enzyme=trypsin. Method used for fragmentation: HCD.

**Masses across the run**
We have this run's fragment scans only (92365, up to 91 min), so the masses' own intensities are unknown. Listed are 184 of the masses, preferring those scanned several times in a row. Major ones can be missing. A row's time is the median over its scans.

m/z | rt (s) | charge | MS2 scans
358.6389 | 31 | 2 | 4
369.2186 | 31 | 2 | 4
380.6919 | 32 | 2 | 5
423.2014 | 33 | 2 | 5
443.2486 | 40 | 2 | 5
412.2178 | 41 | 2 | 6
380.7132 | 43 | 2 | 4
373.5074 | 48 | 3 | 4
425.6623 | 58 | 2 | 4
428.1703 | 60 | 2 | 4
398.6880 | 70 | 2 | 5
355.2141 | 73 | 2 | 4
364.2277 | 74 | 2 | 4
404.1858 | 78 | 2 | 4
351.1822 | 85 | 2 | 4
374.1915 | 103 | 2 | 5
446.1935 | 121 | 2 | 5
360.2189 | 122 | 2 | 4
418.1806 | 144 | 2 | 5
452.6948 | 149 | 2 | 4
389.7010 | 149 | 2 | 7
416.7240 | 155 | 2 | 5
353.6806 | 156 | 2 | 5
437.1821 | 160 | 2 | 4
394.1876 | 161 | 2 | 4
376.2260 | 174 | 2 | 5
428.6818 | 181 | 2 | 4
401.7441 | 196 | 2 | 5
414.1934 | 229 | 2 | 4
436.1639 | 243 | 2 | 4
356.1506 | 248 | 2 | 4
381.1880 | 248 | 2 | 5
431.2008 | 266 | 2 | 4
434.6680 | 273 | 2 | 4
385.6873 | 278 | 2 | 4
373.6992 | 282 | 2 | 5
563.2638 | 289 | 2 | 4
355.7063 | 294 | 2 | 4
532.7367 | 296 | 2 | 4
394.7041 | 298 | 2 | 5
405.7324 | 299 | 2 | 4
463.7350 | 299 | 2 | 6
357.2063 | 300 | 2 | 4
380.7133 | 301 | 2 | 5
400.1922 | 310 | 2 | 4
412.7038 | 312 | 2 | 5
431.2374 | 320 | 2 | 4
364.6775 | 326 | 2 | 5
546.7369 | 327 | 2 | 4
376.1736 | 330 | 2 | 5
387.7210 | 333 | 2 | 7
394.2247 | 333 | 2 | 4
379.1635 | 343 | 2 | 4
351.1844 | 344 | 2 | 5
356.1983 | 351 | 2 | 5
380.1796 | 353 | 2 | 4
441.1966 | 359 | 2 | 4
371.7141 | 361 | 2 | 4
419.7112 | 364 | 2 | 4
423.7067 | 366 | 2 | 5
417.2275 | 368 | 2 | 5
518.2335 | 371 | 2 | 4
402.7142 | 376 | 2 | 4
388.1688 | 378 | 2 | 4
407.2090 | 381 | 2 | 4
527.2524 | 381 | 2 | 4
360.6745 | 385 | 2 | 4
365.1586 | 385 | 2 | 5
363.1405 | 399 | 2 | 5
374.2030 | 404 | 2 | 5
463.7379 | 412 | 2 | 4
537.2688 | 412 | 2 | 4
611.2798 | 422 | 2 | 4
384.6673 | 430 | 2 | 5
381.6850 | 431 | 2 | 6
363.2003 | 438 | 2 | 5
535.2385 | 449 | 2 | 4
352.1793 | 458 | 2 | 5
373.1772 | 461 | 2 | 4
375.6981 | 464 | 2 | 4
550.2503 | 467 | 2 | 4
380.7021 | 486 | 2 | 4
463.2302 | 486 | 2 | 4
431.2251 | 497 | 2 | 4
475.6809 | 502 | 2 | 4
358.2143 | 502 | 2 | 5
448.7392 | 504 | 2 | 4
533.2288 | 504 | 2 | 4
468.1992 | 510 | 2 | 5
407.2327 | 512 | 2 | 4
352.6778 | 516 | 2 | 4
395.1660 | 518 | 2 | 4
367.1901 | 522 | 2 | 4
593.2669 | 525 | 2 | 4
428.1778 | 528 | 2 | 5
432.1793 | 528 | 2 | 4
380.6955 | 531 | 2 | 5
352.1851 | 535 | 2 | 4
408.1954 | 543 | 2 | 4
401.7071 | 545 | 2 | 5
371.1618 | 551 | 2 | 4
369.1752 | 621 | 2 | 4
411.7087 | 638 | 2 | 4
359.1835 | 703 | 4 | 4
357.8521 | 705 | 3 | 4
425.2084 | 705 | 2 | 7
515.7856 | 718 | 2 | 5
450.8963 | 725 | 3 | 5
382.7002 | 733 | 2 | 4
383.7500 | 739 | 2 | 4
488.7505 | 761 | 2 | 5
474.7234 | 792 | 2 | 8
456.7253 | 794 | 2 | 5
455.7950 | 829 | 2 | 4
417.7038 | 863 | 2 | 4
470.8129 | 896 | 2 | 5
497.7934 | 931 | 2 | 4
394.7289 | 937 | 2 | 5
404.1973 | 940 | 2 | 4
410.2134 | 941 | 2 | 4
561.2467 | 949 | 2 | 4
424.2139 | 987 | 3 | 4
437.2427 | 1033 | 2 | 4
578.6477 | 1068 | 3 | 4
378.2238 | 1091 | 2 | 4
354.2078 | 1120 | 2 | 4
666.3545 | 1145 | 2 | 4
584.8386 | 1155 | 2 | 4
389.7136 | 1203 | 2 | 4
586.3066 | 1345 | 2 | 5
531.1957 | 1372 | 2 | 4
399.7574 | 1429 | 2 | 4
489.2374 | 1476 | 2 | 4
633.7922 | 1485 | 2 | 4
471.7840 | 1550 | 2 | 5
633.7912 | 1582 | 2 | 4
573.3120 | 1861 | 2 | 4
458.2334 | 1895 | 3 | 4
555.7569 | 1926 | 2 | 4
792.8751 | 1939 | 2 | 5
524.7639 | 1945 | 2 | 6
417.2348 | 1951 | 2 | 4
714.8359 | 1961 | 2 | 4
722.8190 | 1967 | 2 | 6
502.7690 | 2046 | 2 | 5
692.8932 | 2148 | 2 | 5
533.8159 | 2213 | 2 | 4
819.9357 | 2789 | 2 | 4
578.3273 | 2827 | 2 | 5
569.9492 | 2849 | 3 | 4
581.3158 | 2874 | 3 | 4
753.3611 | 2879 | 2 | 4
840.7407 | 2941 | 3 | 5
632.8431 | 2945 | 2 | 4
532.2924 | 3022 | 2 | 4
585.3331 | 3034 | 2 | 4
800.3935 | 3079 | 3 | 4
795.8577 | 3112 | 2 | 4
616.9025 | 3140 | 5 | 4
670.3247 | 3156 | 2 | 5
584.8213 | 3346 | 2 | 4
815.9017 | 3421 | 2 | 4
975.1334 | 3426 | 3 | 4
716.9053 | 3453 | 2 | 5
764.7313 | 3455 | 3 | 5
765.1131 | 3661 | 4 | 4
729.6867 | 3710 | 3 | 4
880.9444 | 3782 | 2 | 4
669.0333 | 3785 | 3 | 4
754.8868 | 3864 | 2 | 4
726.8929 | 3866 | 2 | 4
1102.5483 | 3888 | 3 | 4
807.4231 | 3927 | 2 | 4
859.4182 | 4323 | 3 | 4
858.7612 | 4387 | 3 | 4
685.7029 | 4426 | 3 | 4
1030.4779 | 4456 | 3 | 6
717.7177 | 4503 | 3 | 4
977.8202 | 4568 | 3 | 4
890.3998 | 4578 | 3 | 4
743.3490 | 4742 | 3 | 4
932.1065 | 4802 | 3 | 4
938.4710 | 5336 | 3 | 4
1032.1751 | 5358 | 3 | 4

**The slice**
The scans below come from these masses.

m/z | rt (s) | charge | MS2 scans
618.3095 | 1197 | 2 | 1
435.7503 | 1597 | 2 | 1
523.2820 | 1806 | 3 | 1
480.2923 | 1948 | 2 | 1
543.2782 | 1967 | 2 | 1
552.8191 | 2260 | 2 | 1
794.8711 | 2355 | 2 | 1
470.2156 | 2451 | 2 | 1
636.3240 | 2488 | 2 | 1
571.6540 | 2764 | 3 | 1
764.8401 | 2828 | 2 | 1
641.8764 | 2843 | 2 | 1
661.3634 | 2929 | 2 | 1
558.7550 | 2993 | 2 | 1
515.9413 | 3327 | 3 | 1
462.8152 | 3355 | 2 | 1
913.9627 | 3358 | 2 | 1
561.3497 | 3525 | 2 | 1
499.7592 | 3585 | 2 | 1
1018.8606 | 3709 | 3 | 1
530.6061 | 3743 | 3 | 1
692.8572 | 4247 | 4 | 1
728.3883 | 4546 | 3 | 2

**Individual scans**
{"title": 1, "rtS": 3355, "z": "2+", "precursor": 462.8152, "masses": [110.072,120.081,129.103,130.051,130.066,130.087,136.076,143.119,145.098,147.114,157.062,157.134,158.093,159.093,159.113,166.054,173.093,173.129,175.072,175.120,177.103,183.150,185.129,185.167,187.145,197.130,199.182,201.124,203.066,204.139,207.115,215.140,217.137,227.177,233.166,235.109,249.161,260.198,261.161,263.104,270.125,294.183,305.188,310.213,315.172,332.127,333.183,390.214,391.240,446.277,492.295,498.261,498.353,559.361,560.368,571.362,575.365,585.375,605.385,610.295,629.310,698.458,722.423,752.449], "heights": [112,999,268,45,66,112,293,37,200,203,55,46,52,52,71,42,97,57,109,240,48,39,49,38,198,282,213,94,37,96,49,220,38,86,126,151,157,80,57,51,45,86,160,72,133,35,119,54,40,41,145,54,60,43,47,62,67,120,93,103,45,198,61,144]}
First choice: unidentified

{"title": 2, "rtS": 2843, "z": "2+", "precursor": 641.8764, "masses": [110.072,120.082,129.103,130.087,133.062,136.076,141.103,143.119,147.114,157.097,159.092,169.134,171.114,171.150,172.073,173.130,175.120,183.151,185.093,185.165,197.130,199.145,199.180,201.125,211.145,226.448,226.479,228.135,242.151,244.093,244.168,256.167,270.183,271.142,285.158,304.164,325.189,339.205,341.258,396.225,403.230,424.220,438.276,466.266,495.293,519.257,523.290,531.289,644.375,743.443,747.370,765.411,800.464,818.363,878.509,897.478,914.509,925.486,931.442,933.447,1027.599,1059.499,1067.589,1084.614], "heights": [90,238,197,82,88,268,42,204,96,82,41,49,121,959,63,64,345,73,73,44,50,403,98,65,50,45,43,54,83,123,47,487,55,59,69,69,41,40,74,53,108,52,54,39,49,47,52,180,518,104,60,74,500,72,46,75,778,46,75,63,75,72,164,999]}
First choice: VVGLNGVLQVER [99%]
Fragment matches: 1084.61 (y10), 171.15 (a2), 914.51 (y8), 644.38 (y5), 800.46 (y7), 256.17 (b3), 199.15 (b2), 175.12 (y1), 143.12 (GL-CO internal), 129.10 (VG-CO internal), 531.29 (y4), 1067.59 (y10-NH3), 171.11 (GL internal), 403.23 (y3), 743.44 (y6), 242.15 (LQ internal), 157.10 (VG internal), 897.48 (y8-NH3), 1027.60 (y9), 285.16 (GLN internal), 304.16 (y2), 172.07 (NG internal), 271.14 (NGV internal), 270.18 (VGL internal), 228.14 (LN internal), 523.29 (b6-NH3), 466.27 (b5-NH3)

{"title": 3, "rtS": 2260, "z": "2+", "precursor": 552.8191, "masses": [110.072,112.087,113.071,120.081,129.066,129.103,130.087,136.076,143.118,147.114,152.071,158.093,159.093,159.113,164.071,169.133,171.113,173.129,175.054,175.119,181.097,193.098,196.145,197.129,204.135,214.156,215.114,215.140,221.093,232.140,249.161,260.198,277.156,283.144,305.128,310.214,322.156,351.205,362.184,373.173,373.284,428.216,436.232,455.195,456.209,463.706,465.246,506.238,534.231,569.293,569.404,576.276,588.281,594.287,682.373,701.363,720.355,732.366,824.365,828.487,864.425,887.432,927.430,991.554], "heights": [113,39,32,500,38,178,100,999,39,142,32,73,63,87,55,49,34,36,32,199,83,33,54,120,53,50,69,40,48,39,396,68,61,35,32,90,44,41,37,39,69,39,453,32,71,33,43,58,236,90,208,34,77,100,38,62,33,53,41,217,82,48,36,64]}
First choice: LYGSDPVIIK [99%]
Fragment matches: 136.08 (immonium Y), 249.16 (a2), 828.49 (y8), 569.40 (y5), 129.10 (y1-H2O), 147.11 (y1), 130.09 (y1-NH3), 310.21 (PVI internal), 373.28 (y3), 260.20 (y2), 991.55 (y9), 277.16 (b2), 732.37 (b7)

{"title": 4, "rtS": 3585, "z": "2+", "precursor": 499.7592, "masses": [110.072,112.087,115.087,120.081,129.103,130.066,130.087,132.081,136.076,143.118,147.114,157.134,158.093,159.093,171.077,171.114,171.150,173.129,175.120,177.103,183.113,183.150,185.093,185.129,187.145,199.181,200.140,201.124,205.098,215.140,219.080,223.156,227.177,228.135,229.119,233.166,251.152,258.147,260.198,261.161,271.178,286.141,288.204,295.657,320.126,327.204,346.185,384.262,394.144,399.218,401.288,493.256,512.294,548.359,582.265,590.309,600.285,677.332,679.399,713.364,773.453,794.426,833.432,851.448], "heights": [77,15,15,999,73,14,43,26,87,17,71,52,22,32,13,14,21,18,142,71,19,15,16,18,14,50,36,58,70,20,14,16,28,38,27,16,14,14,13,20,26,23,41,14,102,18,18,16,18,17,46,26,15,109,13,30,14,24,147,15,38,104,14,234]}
First choice: FGDMFLLR [99%]
Fragment matches: 120.08 (immonium F), 851.45 (y7), 679.40 (y5), 175.12 (y1), 548.36 (y4), 794.43 (y6), 320.13 (b3), 177.10 (a2), 205.10 (b2), 199.18 (LL-CO internal), 401.29 (y3), 288.20 (y2), 227.18 (LL internal), 271.18 (y2-NH3), 158.09 (y1-NH3), 261.16 (FL internal), 394.14 (DMF internal), 384.26 (y3-NH3), 233.17 (FL-CO internal), 112.09 (immonium R-NH3), 833.43 (y7-H2O)

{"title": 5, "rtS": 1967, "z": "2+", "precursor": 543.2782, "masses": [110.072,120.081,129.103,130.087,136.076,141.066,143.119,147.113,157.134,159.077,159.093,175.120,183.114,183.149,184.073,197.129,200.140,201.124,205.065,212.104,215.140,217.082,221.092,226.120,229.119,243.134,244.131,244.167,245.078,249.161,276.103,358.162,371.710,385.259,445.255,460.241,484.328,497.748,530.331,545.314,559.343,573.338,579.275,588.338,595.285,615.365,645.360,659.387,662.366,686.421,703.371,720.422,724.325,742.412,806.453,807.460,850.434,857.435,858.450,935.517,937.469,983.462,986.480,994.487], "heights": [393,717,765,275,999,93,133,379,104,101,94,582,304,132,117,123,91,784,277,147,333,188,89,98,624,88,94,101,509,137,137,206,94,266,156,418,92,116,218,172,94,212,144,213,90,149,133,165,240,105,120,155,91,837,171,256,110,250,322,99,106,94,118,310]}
First choice: VEDPDLLER [99%]
Fragment matches: 742.41 (y6), 201.12 (a2), 229.12 (b2), 175.12 (y1), 857.44 (y7), 530.33 (y4), 645.36 (y5), 986.48 (y8), 371.71 (y6++)

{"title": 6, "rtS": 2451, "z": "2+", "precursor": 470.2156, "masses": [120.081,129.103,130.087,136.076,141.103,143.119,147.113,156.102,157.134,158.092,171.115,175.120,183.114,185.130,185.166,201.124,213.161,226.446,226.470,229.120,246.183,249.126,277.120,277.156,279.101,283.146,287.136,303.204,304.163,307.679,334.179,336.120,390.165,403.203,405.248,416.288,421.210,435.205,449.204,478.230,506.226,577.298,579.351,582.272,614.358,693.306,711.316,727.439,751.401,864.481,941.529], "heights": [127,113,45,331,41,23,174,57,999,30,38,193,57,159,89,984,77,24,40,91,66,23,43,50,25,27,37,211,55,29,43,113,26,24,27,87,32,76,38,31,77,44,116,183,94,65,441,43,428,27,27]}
First choice: DIEFMER [98%]
Fragment matches: 201.12 (a2), 711.32 (y5), 175.12 (y1), 582.27 (y4), 120.08 (immonium F), 229.12 (b2), 435.21 (y3), 693.31 (y5-H2O), 304.16 (y2), 287.14 (y2-NH3), 158.09 (y1-NH3)

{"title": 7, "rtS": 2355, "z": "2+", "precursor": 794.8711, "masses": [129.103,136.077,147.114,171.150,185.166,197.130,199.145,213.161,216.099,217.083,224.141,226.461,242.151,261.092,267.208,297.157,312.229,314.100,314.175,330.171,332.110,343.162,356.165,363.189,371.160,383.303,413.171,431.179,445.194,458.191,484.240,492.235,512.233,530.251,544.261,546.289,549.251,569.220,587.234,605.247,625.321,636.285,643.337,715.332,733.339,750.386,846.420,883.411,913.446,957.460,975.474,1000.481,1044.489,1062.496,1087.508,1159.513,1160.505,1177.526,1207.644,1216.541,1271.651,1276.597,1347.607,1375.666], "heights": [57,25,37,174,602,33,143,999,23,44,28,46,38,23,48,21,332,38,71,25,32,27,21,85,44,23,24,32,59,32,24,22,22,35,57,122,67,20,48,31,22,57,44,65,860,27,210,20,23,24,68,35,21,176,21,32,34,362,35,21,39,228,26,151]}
First choice: QLMESSYGFPTNSK [99%]
Fragment matches: 546.29 (y5), 544.26 (y10++), 129.10 (y1-H2O), 242.15 (b2), 147.11 (y1), 1000.48 (y9), 224.14 (b2-H2O), 750.39 (y7), 1347.61 (y12), 136.08 (immonium Y), 913.45 (y8), 492.24 (y9-NH3++), 1216.54 (y11), 1087.51 (y10), 356.17 (b3-NH3)
Apparently also in the isolation window: IVVVDSELPSGESEK [z=2] - 213.16 (b2), 312.23 (b3), 363.19 (y3), 549.25 (y5), 636.29 (y6), 733.34 (y7), 846.42 (y8), 975.47 (y9), 1062.50 (y10), 1177.53 (y11), 1276.60 (y12), 1375.67 (y13)

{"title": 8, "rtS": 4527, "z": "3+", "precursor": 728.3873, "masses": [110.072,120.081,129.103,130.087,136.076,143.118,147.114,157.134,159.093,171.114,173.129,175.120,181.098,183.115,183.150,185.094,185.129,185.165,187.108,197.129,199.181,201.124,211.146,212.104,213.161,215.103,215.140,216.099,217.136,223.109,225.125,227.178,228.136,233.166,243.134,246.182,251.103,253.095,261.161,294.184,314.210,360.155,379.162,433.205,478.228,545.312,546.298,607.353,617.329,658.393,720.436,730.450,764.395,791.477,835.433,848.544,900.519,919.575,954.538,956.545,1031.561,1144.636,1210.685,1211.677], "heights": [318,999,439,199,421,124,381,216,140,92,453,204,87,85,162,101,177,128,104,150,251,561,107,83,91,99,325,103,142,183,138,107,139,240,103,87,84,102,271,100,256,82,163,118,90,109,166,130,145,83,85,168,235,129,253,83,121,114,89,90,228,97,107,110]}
First choice: LFINSPGGSLSATM[Oxidation]AIFDVVK [90%]
Fragment matches: 120.08 (immonium F), 173.13 (y3++), 129.10 (y1-H2O), 147.11 (y1), 261.16 (b2), 233.17 (a2), 130.09 (y1-NH3), 607.35 (y5), 791.48 (y7), 246.18 (y2), 720.44 (y6), 212.10 (PGG internal)

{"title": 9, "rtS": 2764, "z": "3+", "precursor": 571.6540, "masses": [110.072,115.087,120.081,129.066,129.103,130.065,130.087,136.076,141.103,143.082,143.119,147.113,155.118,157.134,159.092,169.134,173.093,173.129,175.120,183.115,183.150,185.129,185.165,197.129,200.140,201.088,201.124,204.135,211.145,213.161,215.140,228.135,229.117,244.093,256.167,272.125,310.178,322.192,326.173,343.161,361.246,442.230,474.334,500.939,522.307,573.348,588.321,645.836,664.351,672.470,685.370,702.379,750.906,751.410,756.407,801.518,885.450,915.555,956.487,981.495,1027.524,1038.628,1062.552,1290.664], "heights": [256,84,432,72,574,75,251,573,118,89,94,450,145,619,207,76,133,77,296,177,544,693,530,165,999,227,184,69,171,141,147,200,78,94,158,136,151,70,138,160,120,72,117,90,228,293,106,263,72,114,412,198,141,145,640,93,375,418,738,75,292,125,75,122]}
First choice: LVPIDLQNRPAWYK [99%]
Fragment matches: 129.10 (y1-H2O), 136.08 (immonium Y), 185.17 (a2), 147.11 (y1), 645.84 (y10++), 130.09 (y1-NH3), 159.09 (immonium W), 702.38 (y11++), 310.18 (y2), 751.41 (y12++ 13C), 213.16 (b2), 750.91 (y12++), 326.17 (PID internal), 1290.66 (y10), 588.32 (y9++), 500.94 (y12+++), 1062.55 (y8), 664.35 (y5)
Apparently also in the isolation window: LAAEAYSIFR [z=2] - 175.12 (y1), 185.13 (b2), 256.17 (b3), 522.31 (y4), 685.37 (y5), 756.41 (y6), 885.45 (y7), 956.49 (y8), 1027.52 (y9)

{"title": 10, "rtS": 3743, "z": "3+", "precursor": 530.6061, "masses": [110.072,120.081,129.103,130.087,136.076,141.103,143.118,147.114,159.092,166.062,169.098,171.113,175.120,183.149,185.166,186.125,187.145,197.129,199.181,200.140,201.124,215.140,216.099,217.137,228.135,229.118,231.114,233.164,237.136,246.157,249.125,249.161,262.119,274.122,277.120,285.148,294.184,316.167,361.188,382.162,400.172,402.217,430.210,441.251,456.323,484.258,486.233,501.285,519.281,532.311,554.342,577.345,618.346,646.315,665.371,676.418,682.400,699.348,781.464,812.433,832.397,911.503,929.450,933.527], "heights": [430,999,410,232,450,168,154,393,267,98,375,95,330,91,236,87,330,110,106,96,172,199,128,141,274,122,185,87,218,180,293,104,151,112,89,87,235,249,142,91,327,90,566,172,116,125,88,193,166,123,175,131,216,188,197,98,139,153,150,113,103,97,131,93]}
First choice: MLGEDVDLVVGDVTK [60%]
Fragment matches: 129.10 (y1-H2O), 147.11 (y1), 130.09 (y1-NH3), 618.35 (y6), 519.28 (y5), 217.14 (a2)

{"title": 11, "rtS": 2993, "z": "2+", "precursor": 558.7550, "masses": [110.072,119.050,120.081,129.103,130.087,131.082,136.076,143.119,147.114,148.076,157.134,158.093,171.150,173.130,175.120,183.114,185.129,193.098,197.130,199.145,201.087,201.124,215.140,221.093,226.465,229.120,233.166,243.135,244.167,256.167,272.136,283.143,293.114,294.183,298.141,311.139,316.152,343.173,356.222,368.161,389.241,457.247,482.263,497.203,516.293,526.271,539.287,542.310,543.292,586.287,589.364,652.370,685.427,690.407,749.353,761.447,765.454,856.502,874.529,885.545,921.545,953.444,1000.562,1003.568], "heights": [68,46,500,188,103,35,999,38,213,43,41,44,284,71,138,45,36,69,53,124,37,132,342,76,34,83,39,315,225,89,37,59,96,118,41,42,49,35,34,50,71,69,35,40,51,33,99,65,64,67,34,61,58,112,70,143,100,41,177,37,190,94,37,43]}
First choice: YGFYEYFK [99%]
Fragment matches: 136.08 (immonium Y), 120.08 (immonium F), 147.11 (y1), 129.10 (y1-H2O), 294.18 (y2), 130.09 (y1-NH3), 953.44 (y7), 221.09 (b2), 749.35 (y5), 193.10 (a2), 457.25 (y3), 586.29 (y4), 368.16 (b3), 497.20 (GFYE internal)

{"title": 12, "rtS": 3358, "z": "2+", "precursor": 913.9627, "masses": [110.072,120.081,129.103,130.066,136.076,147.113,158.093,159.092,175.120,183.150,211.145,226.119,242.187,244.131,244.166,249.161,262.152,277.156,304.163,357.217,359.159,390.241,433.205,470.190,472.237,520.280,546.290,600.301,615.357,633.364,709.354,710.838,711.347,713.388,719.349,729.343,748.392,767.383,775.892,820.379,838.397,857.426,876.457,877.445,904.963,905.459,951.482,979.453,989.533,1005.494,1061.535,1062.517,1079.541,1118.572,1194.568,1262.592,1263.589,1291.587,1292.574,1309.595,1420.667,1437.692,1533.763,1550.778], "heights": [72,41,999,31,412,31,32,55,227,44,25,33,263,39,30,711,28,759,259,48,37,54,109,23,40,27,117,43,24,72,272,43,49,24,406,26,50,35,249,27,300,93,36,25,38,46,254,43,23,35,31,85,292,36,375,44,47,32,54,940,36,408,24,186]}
First choice: LYLKDDQLEYLEER [99%]
Fragment matches: 1309.60 (y10), 277.16 (b2), 249.16 (a2), 136.08 (immonium Y), 1437.69 (y11), 719.35 (y11++), 1194.57 (y9), 838.40 (y6), 1079.54 (y8), 709.35 (y5), 242.19 (LK internal), 304.16 (y2), 951.48 (y7), 775.89 (y12++), 175.12 (y1), 1550.78 (y12), 546.29 (y4), 433.21 (y3), 857.43 (y13++), 1062.52 (y8-NH3), 633.36 (b5), 390.24 (b3), 1292.57 (y10-NH3), 748.39 (b6), 357.22 (LKD internal), 905.46 (precursor-NH3++), 710.84 (y11-NH3++), 244.13 (KD internal), 904.96 (precursor-H2O++), 359.16 (KDD internal), 1118.57 (b9), 876.46 (b7), 1420.67 (y11-NH3), 767.38 (y12-NH3++), 158.09 (y1-NH3), 1291.59 (y10-H2O), 1061.54 (y8-H2O), 820.38 (y6-H2O), 520.28 (YLKD internal), 615.36 (b5-H2O), 1533.76 (y12-NH3), 989.53 (b8)

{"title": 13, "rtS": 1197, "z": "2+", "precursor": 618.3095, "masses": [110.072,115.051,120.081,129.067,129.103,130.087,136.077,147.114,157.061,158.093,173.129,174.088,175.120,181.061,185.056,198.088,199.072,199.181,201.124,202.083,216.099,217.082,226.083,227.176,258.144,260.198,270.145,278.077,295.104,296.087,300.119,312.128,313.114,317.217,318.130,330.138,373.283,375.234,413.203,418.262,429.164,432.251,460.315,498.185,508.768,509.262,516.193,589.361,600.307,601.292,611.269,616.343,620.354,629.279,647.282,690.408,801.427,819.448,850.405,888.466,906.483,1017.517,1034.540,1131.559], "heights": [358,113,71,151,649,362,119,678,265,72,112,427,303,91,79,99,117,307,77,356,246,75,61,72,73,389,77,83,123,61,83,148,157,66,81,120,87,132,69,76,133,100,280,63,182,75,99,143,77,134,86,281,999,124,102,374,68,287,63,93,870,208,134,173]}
First choice: NSQSETESIIK [99%]
Fragment matches: 906.48 (y8), 147.11 (y1), 129.10 (y1-H2O), 174.09 (a2), 260.20 (y2), 690.41 (y6), 130.09 (y1-NH3), 202.08 (b2), 199.18 (II-CO internal), 819.45 (y7), 460.32 (y4), 216.10 (SQ internal), 1017.52 (y9-NH3), 508.77 (y9-H2O++), 313.11 (b3-NH3), 589.36 (y5), 1034.54 (y9), 199.07 (SE-H2O internal), 173.13 (SI-CO internal), 198.09 (SQ-H2O internal), 888.47 (y8-H2O), 373.28 (y3), 300.12 (SET-H2O internal), 318.13 (SET internal), 185.06 (b2-NH3), 201.12 (SI internal), 509.26 (y9-NH3++), 217.08 (SE internal), 227.18 (II internal)

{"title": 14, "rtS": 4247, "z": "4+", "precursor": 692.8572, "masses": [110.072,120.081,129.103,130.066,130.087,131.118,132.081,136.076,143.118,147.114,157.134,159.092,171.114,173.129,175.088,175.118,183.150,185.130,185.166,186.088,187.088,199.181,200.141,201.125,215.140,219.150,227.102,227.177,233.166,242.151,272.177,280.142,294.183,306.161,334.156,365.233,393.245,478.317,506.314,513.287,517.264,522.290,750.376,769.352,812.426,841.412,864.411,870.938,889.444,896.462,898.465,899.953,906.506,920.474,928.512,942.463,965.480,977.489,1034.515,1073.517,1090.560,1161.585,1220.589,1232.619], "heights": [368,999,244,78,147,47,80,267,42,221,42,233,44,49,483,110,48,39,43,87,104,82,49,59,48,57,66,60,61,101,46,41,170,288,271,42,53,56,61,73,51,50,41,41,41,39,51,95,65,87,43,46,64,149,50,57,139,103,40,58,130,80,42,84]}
First choice: FWILAAHPEMNLLAAGHDSGMIVFK [90%]
Fragment matches: 120.08 (immonium F), 110.07 (immonium H), 306.16 (a2), 334.16 (b2), 129.10 (y1-H2O), 159.09 (immonium W), 147.11 (y1), 294.18 (y2), 130.09 (y1-NH3), 965.48 (y18++), 896.46 (y8), 1232.62 (y12), 199.18 (IL-CO internal), 1161.59 (y11), 227.10 (PE internal), 227.18 (IL internal), 1073.52 (y10-NH3), 393.25 (y3), 517.26 (y9++), 157.13 (LA-CO internal), 812.43 (y23+++), 280.14 (AAH internal), 185.13 (LA internal)

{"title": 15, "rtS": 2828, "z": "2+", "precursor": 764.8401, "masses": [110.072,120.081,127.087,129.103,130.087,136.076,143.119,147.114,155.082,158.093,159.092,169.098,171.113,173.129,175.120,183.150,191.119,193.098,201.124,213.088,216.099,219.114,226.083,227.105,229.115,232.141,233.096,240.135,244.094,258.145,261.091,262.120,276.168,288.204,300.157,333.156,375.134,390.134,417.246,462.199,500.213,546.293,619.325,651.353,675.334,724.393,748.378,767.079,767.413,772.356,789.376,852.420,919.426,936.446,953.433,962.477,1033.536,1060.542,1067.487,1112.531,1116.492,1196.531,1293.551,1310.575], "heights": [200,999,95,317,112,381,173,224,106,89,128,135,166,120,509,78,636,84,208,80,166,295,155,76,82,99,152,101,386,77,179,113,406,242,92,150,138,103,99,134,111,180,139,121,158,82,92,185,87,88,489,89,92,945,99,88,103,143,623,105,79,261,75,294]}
First choice: AFNEMFNEEEIR [99%]
Fragment matches: 120.08 (immonium F), 936.45 (y7), 191.12 (a2), 1067.49 (y8), 175.12 (y1), 789.38 (y6), 244.09 (NE internal), 219.11 (b2), 1310.58 (y10), 1196.53 (y9), 288.20 (y2), 546.29 (y4), 261.09 (EM internal), 216.10 (NE-CO internal), 675.33 (y5), 226.08 (NE-H2O internal), 233.10 (EM-CO internal), 333.16 (b3), 375.13 (NEM internal), 462.20 (b4), 262.12 (FN internal), 417.25 (y3), 919.43 (y7-NH3), 158.09 (y1-NH3), 772.36 (y6-NH3), 1293.55 (y10-NH3)

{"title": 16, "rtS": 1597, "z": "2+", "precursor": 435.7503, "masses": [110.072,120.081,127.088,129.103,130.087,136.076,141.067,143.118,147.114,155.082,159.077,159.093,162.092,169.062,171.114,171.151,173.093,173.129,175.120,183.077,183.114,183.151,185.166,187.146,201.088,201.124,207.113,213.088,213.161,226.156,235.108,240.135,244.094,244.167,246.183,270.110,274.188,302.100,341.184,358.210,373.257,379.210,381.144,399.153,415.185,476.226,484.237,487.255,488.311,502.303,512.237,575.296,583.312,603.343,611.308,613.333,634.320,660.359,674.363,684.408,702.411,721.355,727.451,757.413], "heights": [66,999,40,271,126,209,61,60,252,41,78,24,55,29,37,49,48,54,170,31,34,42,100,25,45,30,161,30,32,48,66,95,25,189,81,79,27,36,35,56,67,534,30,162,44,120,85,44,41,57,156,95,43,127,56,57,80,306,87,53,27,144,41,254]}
First choice: IPGDEIVK [98%]
Fragment matches: 379.21 (y7++), 660.36 (y6), 129.10 (y1-H2O), 757.41 (y7), 147.11 (y1), 399.15 (PGDE internal), 512.24 (b5), 603.34 (y5), 130.09 (y1-NH3), 246.18 (y2), 270.11 (PGD internal), 611.31 (PGDEIV internal), 415.19 (GDEI internal), 183.15 (a2), 488.31 (y4), 302.10 (GDE internal)

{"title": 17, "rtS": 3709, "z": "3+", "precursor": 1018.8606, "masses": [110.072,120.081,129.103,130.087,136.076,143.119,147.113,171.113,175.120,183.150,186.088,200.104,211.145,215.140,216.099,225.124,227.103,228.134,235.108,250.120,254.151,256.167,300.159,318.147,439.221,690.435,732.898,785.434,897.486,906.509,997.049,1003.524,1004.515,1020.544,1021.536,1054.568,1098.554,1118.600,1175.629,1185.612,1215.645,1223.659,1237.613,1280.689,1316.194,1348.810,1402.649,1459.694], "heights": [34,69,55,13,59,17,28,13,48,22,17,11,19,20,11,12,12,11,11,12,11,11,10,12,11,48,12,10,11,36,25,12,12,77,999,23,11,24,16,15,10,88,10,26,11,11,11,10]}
First choice: STFSANPLQDSLTLNPLRPSEPSNAAGLR with an M+1 precursor [90%]
Fragment matches: 1223.66 (y23++), 120.08 (immonium F), 175.12 (y1), 1280.69 (y24++), 997.05 (y19++), 1118.60 (y21++), 1054.57 (y20++), 732.90 (y14++), 318.15 (b3-H2O), 1316.19 (y25++), 1098.55 (y11), 785.43 (y8), 1237.61 (y12-NH3)

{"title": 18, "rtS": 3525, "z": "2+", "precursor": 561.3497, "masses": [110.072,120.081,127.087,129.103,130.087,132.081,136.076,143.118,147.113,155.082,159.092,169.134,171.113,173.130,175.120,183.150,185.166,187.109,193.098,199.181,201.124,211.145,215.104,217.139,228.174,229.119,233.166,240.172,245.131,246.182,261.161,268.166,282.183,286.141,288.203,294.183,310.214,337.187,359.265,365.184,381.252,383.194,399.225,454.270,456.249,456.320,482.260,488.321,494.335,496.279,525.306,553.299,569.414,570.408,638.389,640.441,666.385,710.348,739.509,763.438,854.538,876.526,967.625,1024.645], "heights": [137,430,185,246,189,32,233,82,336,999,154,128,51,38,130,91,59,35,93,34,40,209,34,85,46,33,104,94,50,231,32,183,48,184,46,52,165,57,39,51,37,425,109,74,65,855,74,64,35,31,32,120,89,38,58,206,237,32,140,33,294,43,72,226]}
First choice: PGIDVALPLVK [99%]
Fragment matches: 155.08 (b2), 456.32 (y4), 383.19 (b4), 147.11 (y1), 854.54 (y8), 129.10 (y1-H2O), 666.39 (b7), 246.18 (y2), 1024.65 (y10), 211.15 (LP internal), 640.44 (y6), 130.09 (y1-NH3), 127.09 (a2), 286.14 (GID internal), 268.17 (b3), 310.21 (PLV internal), 739.51 (y7), 553.30 (b6), 399.23 (IDVA internal), 240.17 (a3), 183.15 (LP-CO internal), 143.12 (GI-CO internal), 482.26 (b5), 454.27 (a5), 967.63 (y9), 638.39 (a7), 171.11 (GI internal), 365.18 (b4-H2O), 282.18 (ALP internal), 228.17 (y2-H2O), 876.53 (b9), 201.12 (ID-CO internal), 359.27 (y3), 381.25 (VALP internal), 187.11 (DV-CO internal), 215.10 (DV internal), 763.44 (b8), 229.12 (ID internal), 525.31 (a6)

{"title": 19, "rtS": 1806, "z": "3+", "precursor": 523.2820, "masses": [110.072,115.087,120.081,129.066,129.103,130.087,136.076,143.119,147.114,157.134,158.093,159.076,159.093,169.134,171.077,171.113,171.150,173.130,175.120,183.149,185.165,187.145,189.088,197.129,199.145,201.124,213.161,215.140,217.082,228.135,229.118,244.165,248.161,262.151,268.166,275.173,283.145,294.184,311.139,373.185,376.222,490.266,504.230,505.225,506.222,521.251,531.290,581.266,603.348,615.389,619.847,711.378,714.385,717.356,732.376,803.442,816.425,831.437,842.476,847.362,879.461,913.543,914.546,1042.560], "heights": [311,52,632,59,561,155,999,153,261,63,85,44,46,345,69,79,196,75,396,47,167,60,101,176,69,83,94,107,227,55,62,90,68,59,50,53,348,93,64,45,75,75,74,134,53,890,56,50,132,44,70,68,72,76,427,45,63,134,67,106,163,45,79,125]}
First choice: TDIPVAEGSHVTITK [90%]
Fragment matches: 129.10 (y1-H2O), 110.07 (immonium H), 147.11 (y1), 217.08 (b2), 130.09 (y1-NH3), 1042.56 (y10), 189.09 (a2), 619.85 (y12++), 248.16 (y2), 711.38 (b14++), 842.48 (y8)

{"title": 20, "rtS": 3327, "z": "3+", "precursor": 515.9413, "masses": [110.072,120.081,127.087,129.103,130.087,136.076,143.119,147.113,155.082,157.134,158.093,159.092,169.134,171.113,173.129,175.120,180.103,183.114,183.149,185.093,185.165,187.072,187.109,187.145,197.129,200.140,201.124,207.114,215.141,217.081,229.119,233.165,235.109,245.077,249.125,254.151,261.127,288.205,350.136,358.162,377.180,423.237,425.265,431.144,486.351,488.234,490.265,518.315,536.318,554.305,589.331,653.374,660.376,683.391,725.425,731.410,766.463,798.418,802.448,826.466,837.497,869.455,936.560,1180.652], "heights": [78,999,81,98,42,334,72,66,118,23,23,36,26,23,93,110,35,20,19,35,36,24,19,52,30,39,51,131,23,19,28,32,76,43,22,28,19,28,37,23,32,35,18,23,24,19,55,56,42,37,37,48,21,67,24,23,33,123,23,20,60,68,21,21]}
First choice: ISDTALVDAAVLSDR [90%]
Fragment matches: 175.12 (y1), 173.13 (a2), 490.27 (y4), 201.12 (b2), 589.33 (y5), 377.18 (y3), 731.41 (y7), 158.09 (y1-NH3), 660.38 (y6), 183.11 (b2-H2O), 488.23 (b5)
Apparently also in the isolation window: GPVIDEVALVEHLR [z=3] - 155.08 (b2), 254.15 (b3), 288.21 (y2), 425.27 (y3), 554.31 (y4), 653.37 (y5), 766.46 (y6), 837.50 (y7)

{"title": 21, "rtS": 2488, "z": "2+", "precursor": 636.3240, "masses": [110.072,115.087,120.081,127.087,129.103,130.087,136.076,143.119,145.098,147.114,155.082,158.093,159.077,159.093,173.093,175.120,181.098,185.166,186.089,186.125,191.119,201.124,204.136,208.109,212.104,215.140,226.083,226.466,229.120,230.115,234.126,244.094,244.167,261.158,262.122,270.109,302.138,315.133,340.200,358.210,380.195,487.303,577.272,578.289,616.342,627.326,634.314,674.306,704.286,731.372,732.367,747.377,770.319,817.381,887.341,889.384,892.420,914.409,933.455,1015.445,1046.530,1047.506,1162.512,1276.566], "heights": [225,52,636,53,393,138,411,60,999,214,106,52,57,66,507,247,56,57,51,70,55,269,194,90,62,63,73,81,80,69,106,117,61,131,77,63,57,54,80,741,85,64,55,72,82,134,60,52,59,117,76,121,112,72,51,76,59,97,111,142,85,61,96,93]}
First choice: QPLGEGLESWR [90%]
Fragment matches: 175.12 (y1), 627.33 (precursor-H2O++), 747.38 (y6), 933.46 (y8), 208.11 (b2-H2O), 1046.53 (y9), 159.09 (immonium W), 577.27 (y4), 158.09 (y1-NH3)

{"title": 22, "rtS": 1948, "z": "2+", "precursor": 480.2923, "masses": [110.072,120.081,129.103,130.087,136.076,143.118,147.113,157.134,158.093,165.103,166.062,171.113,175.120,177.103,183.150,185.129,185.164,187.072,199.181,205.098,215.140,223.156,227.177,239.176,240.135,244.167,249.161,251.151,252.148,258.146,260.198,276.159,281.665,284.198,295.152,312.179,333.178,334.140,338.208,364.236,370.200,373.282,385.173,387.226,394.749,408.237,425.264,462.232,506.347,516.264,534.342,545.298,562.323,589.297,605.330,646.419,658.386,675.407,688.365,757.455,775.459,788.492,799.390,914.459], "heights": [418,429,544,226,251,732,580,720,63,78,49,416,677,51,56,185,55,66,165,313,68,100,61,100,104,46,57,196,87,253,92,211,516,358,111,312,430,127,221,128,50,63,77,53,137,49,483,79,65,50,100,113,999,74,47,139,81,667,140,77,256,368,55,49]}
First choice: ALESSVLIK [80%]
Fragment matches: 157.13 (a2), 147.11 (y1), 129.10 (y1-H2O), 775.46 (y7), 130.09 (y1-NH3), 185.13 (b2), 646.42 (y6), 260.20 (y2), 757.46 (y7-H2O), 373.28 (y3)

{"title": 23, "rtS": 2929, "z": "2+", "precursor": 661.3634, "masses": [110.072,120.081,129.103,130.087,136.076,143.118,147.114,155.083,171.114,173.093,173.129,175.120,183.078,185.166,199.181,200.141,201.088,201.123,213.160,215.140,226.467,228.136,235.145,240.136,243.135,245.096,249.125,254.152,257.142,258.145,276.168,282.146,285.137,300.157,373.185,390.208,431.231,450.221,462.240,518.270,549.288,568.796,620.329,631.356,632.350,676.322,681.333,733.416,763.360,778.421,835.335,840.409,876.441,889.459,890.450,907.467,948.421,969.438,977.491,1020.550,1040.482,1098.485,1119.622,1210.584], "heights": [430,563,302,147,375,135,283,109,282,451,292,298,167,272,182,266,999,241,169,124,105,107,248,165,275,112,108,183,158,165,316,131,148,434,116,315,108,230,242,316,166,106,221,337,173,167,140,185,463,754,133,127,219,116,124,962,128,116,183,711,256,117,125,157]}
First choice: YVSQVLGLPMSK [90%]
Fragment matches: 136.08 (immonium Y), 129.10 (y1-H2O), 147.11 (y1), 235.15 (a2), 462.24 (y4), 632.35 (y6), 130.09 (y1-NH3)

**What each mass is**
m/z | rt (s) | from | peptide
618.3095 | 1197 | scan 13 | NSQSETESIIK
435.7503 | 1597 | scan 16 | IPGDEIVK
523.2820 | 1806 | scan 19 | TDIPVAEGSHVTITK
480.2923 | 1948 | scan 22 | ALESSVLIK (uncertain)
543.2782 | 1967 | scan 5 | VEDPDLLER
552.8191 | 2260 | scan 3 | LYGSDPVIIK
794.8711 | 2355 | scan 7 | QLMESSYGFPTNSK
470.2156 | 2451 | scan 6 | DIEFMER
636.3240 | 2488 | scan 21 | QPLGEGLESWR
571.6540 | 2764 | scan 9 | LVPIDLQNRPAWYK
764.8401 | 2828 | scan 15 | AFNEMFNEEEIR
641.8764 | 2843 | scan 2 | VVGLNGVLQVER
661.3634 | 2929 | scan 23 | YVSQVLGLPMSK
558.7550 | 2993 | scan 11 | YGFYEYFK
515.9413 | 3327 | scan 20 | ISDTALVDAAVLSDR
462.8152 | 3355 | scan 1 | unknown
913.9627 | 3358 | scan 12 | LYLKDDQLEYLEER
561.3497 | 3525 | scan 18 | PGIDVALPLVK
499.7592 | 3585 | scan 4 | FGDMFLLR
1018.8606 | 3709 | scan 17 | STFSANPLQDSLTLNPLRPSEPSNAAGLR with an M+1 precursor
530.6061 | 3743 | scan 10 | MLGEDVDLVVGDVTK (uncertain)
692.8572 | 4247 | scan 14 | FWILAAHPEMNLLAAGHDSGMIVFK
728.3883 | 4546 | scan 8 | LFINSPGGSLSATM[Oxidation]AIFDVVK